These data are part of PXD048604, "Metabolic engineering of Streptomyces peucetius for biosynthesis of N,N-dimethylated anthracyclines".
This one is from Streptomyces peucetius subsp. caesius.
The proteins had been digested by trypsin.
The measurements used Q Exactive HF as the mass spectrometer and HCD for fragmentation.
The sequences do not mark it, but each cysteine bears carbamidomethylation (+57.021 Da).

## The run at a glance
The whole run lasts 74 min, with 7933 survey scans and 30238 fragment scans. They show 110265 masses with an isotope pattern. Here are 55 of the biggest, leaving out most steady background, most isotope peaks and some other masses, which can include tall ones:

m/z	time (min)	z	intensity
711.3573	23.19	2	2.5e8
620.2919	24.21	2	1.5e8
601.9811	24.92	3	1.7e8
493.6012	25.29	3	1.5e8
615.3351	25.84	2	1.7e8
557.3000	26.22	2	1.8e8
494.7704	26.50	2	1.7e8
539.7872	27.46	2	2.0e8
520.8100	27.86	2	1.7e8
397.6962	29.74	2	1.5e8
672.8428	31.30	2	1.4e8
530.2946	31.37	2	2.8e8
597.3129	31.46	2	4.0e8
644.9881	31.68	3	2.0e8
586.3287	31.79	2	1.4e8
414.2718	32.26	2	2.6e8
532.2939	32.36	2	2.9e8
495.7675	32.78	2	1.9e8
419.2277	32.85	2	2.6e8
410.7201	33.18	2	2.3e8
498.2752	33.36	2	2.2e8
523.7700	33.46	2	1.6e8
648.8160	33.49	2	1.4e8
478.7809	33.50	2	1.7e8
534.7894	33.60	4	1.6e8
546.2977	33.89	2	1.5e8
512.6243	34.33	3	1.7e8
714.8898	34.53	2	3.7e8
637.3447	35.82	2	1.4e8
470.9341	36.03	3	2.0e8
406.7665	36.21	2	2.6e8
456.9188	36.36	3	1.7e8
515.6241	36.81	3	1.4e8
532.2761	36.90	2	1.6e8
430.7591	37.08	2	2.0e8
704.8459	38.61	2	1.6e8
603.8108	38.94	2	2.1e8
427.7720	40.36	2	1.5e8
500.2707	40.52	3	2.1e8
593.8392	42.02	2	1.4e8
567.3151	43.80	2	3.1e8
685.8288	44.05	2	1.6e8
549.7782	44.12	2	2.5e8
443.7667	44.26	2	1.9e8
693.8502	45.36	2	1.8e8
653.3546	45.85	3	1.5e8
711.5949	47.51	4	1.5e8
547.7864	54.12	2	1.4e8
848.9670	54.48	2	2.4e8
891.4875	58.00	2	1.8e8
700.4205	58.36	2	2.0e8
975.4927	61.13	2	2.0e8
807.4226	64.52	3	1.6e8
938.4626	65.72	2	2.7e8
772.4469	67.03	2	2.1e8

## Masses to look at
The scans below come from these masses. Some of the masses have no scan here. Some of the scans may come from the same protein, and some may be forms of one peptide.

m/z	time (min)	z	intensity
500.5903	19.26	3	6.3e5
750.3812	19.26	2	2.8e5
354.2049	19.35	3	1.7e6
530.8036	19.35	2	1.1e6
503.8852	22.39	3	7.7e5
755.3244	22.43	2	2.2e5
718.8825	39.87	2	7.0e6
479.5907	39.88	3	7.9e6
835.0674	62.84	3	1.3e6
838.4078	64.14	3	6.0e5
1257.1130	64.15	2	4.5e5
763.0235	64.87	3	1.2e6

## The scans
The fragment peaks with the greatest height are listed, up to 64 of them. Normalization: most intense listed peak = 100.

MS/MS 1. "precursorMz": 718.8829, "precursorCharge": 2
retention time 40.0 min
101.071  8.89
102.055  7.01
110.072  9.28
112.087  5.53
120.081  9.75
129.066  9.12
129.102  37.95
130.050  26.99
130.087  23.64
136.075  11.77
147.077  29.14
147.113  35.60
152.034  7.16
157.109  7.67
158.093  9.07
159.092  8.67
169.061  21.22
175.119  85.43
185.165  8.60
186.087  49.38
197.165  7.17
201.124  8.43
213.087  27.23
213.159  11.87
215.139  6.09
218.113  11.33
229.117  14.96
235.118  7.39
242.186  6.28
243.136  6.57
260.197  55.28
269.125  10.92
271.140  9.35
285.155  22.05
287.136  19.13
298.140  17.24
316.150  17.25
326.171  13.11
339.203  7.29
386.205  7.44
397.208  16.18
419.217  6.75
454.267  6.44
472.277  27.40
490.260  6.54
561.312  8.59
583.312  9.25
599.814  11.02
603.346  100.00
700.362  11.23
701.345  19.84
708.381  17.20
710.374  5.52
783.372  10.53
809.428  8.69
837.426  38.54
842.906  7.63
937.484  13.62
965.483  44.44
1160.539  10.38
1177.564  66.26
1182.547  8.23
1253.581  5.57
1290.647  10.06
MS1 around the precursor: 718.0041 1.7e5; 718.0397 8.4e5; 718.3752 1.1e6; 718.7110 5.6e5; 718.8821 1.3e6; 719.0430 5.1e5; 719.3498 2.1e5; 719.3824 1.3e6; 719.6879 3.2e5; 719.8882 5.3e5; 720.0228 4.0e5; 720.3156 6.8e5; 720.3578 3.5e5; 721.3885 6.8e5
Peptide call: RVFASFEQPDLK
Chance of being right: 99%
From: Aminopeptidase N (pepN, A0ABY6I568)
Explained peaks: 101.07 immonium Q; 102.06 immonium E; 112.09 immonium R-NH3; 120.08 immonium F; 129.10 y1-H2O; 130.09 y1-NH3; 147.11 y1; 242.19 y2-H2O; 260.20 y2; 326.17 int PDL; 419.22 b7^2+; 454.27 y4-H2O; 472.28 y4; 561.31 b5; 583.31 y5-NH3; 708.38 b6; 710.37 p-NH3^2+; 809.43 a7; 837.43 b7; 937.48 a8; 965.48 b8; 1160.54 b10-NH3; 1177.56 b10; 1290.65 b11

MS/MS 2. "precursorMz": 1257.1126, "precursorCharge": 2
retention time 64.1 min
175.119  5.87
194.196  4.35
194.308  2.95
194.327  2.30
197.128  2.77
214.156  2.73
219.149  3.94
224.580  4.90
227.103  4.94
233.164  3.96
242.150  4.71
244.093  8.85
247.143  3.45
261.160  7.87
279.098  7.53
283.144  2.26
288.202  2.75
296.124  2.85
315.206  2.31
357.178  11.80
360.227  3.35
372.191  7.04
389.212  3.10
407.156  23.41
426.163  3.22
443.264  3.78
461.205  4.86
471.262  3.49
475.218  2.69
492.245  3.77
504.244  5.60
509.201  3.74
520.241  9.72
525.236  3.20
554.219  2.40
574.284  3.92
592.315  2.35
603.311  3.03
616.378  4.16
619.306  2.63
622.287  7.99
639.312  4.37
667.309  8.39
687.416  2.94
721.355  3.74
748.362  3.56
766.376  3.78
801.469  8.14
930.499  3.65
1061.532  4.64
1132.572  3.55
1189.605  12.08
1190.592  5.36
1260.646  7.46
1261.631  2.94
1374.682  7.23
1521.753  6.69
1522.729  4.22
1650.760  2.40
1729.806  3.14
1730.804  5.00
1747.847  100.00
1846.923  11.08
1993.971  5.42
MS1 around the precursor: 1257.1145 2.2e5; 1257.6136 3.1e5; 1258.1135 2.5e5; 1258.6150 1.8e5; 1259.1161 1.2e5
Peptide call: YDQLFVPEFNAGAMENAGAVTIR
Chance of being right: 99%
From: Aminopeptidase N (pepN, A0ABY6I568)
Explained peaks: 175.12 y1; 197.13 int VP; 214.16 int QL-CO; 219.15 int FV-CO; 227.10 int PE; 233.16 int LF-CO; 242.15 int QL; 244.09 int DQ; 247.14 int FV; 261.16 int LF; 279.10 b2; 288.20 y2; 357.18 int DQL; 360.23 int LFV; 407.16 b3; 492.25 a4; 504.24 int DQLF; 520.24 b4; 616.38 y6; 639.31 a5; 667.31 b5; 687.42 y7; 748.36 b6-H2O; 766.38 b6; 801.47 y8; 930.50 y9; 1061.53 y10; 1132.57 y11; 1189.61 y12; 1260.65 y13; 1374.68 y14; 1521.75 y15; 1730.80 y17-NH3; 1747.85 y17; 1846.92 y18; 1993.97 y19

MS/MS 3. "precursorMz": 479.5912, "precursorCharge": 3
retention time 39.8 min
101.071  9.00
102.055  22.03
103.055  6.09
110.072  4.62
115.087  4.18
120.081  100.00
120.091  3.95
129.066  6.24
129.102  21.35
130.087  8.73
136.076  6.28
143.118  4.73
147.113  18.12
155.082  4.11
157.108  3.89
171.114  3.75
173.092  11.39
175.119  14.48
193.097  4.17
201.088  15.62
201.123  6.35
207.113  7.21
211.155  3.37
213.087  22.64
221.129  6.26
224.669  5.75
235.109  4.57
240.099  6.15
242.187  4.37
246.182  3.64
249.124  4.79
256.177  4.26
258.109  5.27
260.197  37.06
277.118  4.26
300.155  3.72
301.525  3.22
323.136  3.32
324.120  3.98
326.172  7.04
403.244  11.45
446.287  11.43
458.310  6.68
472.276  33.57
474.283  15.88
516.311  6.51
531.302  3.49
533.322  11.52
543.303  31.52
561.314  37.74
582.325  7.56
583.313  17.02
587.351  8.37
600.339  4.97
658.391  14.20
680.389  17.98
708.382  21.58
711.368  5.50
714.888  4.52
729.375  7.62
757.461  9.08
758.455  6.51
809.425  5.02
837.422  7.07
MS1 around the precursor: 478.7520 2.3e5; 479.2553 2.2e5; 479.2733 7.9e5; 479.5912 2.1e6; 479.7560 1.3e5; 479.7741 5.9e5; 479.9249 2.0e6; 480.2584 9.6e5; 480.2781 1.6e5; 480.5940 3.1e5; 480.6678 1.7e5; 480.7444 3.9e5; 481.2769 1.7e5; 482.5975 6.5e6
Same neutral mass as scan 1, at another charge and at about the same time. Recurring here: scan 1's b5, b6, b7, y1, y2 and y4.
Peptide call: RVFASFEQPDLK
Chance of being right: 99%
From: Aminopeptidase N (pepN, A0ABY6I568)
Explained peaks: 101.07 immonium Q; 102.06 immonium E; 120.08 b2-NH3^2+; 129.10 y1-H2O; 130.09 y1-NH3; 147.11 y1; 207.11 int SF-CO; 213.09 int PD; 235.11 int SF; 240.10 int EQ-H2O; 242.19 y2-H2O; 249.12 int FE-CO; 256.18 b2; 258.11 int EQ; 260.20 y2; 277.12 int FE; 326.17 int PDL; 403.24 b3; 446.29 a4; 472.28 y4; 474.28 b4; 533.32 a5; 543.30 b5-H2O; 561.31 b5; 582.33 y5-H2O; 583.31 y5-NH3; 600.34 y5; 680.39 a6; 708.38 b6; 711.37 y6-H2O; 729.38 y6; 809.43 a7; 837.42 b7

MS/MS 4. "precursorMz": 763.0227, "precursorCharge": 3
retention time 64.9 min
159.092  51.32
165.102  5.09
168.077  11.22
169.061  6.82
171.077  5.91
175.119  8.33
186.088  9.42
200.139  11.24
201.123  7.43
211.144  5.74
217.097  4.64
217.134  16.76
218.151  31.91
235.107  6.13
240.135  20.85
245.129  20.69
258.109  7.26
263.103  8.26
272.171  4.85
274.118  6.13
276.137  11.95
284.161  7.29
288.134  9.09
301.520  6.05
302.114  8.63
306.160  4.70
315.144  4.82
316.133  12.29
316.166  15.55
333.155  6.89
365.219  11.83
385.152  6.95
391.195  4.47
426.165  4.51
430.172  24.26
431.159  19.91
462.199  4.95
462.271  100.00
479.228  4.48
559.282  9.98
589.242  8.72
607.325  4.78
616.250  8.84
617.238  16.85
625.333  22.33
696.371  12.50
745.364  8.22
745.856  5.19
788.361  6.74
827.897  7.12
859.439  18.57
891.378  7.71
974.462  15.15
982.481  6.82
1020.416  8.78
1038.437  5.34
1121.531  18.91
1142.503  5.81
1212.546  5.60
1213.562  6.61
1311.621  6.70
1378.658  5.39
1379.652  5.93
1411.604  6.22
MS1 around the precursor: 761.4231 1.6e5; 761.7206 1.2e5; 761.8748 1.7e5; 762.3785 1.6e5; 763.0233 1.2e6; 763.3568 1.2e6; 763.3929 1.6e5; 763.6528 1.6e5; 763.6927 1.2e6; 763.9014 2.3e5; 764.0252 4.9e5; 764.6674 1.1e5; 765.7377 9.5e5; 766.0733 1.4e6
Peptide call: QGFDWFQEKFDYAYPFAK
Chance of being right: 99%
From: Aminopeptidase N (pepN, A0ABY6I568)
Explained peaks: 159.09 immonium W; 168.08 b2-H2O; 169.06 b2-NH3; 186.09 b2; 200.14 y2-H2O; 201.12 y2-NH3; 217.13 int PF-CO; 218.15 y2; 235.11 int YA; 245.13 int PF; 258.11 int QE; 263.10 int FD; 274.12 int DW-CO; 276.14 int FQ; 302.11 int DW; 315.14 b3-H2O; 316.13 b3-NH3; 316.17 int PFA; 333.16 b3; 365.22 y3; 391.20 int KFD; 426.17 int FDY; 430.17 b4-H2O; 431.16 b4-NH3; 462.27 y4; 479.23 y8-NH3^2+; 616.25 b5-H2O; 617.24 b5-NH3; 625.33 y5; 696.37 y6; 859.44 y7; 891.38 b7-H2O; 974.46 y8; 1020.42 b8-H2O; 1038.44 b8; 1121.53 y9; 1378.66 y11; 1379.65 y11 13C; 1411.60 b11-NH3

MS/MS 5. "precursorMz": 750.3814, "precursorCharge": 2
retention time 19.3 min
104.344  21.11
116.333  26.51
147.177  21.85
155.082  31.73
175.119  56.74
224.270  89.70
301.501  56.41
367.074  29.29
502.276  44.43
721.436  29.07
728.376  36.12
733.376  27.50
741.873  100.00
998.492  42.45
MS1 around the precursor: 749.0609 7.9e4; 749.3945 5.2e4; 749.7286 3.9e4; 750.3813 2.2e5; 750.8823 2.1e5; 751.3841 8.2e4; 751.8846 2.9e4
Peptide call: PGTNLTREEAQQR
Chance of being right: 90%
From: Aminopeptidase N (pepN, A0ABY6I568)
Explained peaks: 155.08 b2; 175.12 y1; 502.28 y4; 741.87 p-NH3^2+; 998.49 b9

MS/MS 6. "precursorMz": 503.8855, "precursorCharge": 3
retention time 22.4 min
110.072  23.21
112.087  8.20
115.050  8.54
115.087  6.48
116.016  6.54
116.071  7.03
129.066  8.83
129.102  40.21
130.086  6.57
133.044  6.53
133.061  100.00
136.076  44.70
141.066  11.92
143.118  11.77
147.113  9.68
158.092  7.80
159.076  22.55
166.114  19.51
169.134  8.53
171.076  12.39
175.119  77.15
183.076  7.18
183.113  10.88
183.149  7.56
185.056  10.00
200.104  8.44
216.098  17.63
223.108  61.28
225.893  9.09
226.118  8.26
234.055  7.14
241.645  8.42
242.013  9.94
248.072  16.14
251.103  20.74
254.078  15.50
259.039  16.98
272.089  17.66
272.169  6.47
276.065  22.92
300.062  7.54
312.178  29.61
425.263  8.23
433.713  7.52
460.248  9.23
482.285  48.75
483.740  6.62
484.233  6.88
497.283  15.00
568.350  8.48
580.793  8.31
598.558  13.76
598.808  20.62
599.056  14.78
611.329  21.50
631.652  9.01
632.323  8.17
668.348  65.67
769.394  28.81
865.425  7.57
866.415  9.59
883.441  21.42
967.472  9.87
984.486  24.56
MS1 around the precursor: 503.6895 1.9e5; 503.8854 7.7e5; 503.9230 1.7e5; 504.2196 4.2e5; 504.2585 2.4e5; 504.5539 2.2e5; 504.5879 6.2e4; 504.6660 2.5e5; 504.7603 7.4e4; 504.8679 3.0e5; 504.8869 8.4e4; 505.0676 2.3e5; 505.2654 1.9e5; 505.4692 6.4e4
Peptide call: DCSYTNTGEGLHR
Chance of being right: 99%
From: Aminopeptidase N (pepN, A0ABY6I568)
Explained peaks: 110.07 immonium H; 112.09 immonium R-NH3; 133.04 immonium C(cam); 136.08 immonium Y; 141.07 int TG-H2O; 158.09 y1-NH3; 159.08 int TG; 175.12 y1; 216.10 int TN; 223.11 int SY-CO; 241.65 y4^2+; 248.07 a2; 251.10 int SY; 276.07 b2; 312.18 y2; 425.26 y3; 433.71 y8-NH3^2+; 482.29 y4; 483.74 y9-H2O^2+; 484.23 y9-NH3^2+; 611.33 y5; 668.35 y6; 769.39 y7; 865.43 y8-H2O; 866.42 y8-NH3; 883.44 y8; 984.49 y9

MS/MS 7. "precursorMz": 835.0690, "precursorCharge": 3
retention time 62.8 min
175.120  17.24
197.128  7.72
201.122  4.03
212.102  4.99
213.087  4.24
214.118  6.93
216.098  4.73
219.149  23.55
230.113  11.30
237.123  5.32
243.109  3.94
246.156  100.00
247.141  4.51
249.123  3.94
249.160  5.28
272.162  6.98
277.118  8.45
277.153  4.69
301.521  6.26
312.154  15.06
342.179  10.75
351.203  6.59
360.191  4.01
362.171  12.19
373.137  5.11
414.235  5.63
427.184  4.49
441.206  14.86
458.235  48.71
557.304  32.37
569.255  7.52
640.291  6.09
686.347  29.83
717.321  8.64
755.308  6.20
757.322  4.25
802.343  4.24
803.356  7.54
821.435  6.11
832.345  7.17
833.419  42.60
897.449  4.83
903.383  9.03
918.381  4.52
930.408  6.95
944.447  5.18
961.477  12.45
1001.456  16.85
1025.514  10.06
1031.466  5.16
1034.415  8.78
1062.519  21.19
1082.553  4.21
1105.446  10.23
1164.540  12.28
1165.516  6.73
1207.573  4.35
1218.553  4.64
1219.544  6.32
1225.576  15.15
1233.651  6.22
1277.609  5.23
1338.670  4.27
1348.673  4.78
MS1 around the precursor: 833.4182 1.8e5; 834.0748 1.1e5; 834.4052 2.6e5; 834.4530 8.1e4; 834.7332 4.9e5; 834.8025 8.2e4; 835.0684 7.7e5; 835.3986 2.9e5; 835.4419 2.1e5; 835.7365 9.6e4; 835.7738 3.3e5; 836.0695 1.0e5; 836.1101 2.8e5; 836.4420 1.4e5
Peptide call: FVDPVDEQAYLYTQFEVPDAR at M+1
Chance of being right: 99%
From: Aminopeptidase N (pepN, A0ABY6I568)
Explained peaks: 175.12 y1; 197.13 int PV; 212.10 int TQ-H2O; 213.09 int DP; 219.15 a2; 230.11 int TQ; 246.16 y2; 247.14 b2; 249.12 int FE-CO; 249.16 int YL-CO; 277.12 int FE; 277.15 int YL; 312.15 int VDP; 362.17 b3; 373.14 int DEQ; 427.18 int DPVD; 441.21 b4-H2O; 458.24 y4; 557.30 y5; 569.26 int PVDEQ; 640.29 int PVDEQA; 686.35 y6; 833.42 y7; 930.41 b8; 944.45 y8-NH3; 961.48 y8; 1001.46 b9; 1062.52 y9; 1164.54 b10; 1207.57 y10-H2O; 1225.58 y10; 1277.61 b11; 1338.67 y11

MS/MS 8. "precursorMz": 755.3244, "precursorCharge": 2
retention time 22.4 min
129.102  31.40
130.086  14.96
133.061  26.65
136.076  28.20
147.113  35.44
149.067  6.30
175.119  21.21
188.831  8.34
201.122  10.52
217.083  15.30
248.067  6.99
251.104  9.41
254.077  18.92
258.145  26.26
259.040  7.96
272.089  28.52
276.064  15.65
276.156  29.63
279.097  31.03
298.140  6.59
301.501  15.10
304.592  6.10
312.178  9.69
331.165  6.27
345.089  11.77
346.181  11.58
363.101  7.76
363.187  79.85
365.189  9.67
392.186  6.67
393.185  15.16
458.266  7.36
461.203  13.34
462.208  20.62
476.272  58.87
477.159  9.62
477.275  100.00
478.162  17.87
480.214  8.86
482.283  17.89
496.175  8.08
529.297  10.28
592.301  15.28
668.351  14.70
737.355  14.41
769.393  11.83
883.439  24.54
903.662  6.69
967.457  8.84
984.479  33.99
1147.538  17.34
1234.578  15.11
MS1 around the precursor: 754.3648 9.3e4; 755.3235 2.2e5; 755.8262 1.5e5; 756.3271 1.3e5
The same neutral mass as scan 6, at another charge and at about the same time. Recurring here: that scan's b2, y1, y2, y4, y6, y7, y8 and y9.
Peptide call: DCSYTNTGEGLHR
Chance of being right: 99%
From: Aminopeptidase N (pepN, A0ABY6I568)
Explained peaks: 136.08 immonium Y; 175.12 y1; 248.07 a2; 276.06 b2; 312.18 y2; 345.09 b3-H2O; 363.10 b3; 482.28 y4; 668.35 y6; 769.39 y7; 883.44 y8; 967.46 y9-NH3; 984.48 y9; 1147.54 y10; 1234.58 y11

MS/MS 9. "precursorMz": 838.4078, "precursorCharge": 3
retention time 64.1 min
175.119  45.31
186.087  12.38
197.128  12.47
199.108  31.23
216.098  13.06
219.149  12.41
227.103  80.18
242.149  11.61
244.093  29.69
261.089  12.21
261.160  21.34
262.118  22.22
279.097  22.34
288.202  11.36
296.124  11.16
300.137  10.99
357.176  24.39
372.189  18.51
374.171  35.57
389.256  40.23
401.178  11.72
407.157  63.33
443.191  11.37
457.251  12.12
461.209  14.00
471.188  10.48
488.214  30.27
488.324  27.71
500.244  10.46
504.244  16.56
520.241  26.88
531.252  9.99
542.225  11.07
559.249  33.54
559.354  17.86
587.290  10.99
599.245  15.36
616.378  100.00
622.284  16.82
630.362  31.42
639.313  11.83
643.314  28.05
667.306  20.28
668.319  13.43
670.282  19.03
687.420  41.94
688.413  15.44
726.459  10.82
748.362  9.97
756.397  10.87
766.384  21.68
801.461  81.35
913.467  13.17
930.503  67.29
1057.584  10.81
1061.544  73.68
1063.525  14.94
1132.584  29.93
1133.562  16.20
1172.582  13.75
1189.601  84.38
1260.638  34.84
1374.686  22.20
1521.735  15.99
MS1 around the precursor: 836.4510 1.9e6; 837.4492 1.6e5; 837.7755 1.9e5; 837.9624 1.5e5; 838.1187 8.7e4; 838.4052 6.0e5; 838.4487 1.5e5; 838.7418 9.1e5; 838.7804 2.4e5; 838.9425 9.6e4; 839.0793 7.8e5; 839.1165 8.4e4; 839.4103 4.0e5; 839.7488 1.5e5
The same neutral mass as scan 2, in a different charge state and at about the same time. Shared peaks include that scan's y8, y9, y10, y11, y12, y13, y14 and y15.
Peptide call: YDQLFVPEFNAGAMENAGAVTIR
Chance of being right: 99%
From: Aminopeptidase N (pepN, A0ABY6I568)
Explained peaks: 175.12 y1; 186.09 int NA; 197.13 int VP; 199.11 int PE-CO; 216.10 int DQ-CO; 227.10 int PE; 242.15 int QL; 244.09 int DQ; 261.09 b2-H2O; 261.16 int LF; 262.12 int FN; 279.10 b2; 288.20 y2; 357.18 int DQL; 374.17 int PEF; 389.26 y3; 407.16 b3; 488.21 int PEFN; 488.32 y4; 504.24 int DQLF; 520.24 b4; 559.25 int PEFNA; 559.35 y5; 616.38 y6; 639.31 a5; 667.31 b5; 687.42 y7; 748.36 b6-H2O; 766.38 b6; 801.46 y8; 913.47 y9-NH3; 930.50 y9; 1061.54 y10; 1132.58 y11; 1172.58 y12-NH3; 1189.60 y12; 1260.64 y13; 1374.69 y14; 1521.74 y15

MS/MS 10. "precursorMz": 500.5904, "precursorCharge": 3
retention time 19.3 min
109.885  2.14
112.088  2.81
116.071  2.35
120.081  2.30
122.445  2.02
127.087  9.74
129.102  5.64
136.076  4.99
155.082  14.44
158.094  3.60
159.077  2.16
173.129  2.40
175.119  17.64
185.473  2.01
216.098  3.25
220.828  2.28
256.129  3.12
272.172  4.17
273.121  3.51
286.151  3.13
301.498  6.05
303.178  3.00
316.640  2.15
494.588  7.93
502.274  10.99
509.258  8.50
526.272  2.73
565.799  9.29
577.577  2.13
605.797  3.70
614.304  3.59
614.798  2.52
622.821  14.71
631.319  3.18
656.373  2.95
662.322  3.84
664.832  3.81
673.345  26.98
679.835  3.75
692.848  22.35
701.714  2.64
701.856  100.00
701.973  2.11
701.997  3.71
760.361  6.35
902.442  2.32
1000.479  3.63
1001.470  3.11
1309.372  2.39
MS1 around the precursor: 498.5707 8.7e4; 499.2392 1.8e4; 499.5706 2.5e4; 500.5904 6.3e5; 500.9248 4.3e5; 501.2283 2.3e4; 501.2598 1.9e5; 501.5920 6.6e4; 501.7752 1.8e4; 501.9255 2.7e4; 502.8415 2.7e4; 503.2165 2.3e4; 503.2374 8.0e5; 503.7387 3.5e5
Same neutral mass as scan 5, in a different charge state and at about the same time. The peaks in common include scan 5's b2, y1 and y4.
Peptide call: PGTNLTREEAQQR
Chance of being right: 99%
From: Aminopeptidase N (pepN, A0ABY6I568)
Explained peaks: 112.09 immonium R-NH3; 127.09 a2; 155.08 b2; 158.09 y1-NH3; 159.08 int GT; 175.12 y1; 216.10 int TN; 256.13 b3; 273.12 int GTN; 286.15 y2-NH3; 303.18 y2; 494.59 p-H2O^3+; 502.27 y4; 509.26 y8^2+; 565.80 y9^2+; 614.30 y10-NH3^2+; 622.82 y10^2+; 631.32 y5; 664.83 y11-NH3^2+; 673.35 y11^2+; 692.85 y12-H2O^2+; 701.86 y12^2+; 760.36 y6; 1000.48 y8-NH3

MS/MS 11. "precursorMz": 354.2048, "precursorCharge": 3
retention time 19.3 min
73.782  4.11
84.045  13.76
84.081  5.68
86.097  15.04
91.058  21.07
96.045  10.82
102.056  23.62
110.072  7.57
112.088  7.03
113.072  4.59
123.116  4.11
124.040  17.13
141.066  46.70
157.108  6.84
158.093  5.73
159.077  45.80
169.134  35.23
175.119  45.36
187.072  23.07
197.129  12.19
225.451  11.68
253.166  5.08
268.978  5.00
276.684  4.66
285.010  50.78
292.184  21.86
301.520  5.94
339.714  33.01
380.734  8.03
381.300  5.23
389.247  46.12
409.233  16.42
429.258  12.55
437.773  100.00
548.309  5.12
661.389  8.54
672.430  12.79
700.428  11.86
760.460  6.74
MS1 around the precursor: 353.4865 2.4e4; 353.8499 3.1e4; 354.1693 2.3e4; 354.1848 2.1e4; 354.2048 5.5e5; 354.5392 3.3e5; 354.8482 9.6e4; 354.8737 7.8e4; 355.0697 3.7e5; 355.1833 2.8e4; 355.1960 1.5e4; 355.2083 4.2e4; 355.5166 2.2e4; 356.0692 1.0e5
Peptide call: GEPVLRPHR
Chance of being right: 90%
From: Aminopeptidase N (pepN, A0ABY6I568)
Explained peaks: 84.05 immonium E-H2O; 86.10 immonium L/I; 102.06 immonium E; 110.07 immonium H; 112.09 immonium R-NH3; 157.11 y1-H2O; 158.09 y1-NH3; 159.08 a2; 169.13 int PV-CO; 175.12 y1; 187.07 b2; 197.13 int PV; 292.18 y7^3+; 339.71 y5^2+; 380.73 y6-NH3^2+; 389.25 y6^2+; 409.23 y3; 429.26 y7-NH3^2+; 437.77 y7^2+; 548.31 y4-NH3; 661.39 y5-NH3; 700.43 int PVLRPH; 760.46 y6-NH3

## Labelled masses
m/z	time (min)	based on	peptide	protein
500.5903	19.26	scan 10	PGTNLTREEAQQR	pepN
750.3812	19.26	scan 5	PGTNLTREEAQQR	pepN
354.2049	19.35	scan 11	GEPVLRPHR	pepN
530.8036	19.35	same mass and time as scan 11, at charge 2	GEPVLRPHR	pepN
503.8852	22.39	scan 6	DCSYTNTGEGLHR	pepN
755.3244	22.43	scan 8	DCSYTNTGEGLHR	pepN
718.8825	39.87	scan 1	RVFASFEQPDLK	pepN
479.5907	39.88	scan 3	RVFASFEQPDLK	pepN
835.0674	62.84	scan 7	FVDPVDEQAYLYTQFEVPDAR at M+1	pepN
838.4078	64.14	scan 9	YDQLFVPEFNAGAMENAGAVTIR	pepN
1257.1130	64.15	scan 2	YDQLFVPEFNAGAMENAGAVTIR	pepN
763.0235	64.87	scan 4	QGFDWFQEKFDYAYPFAK	pepN

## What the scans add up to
- Scans 1, 2, 3, 4, 5, 6, 7, 8, 9, 10 and 11: 7 peptides of Aminopeptidase N (pepN, A0ABY6I568). These scans cover residues 2-14, 102-147, 235-275 and 484-492 of its 856 residues.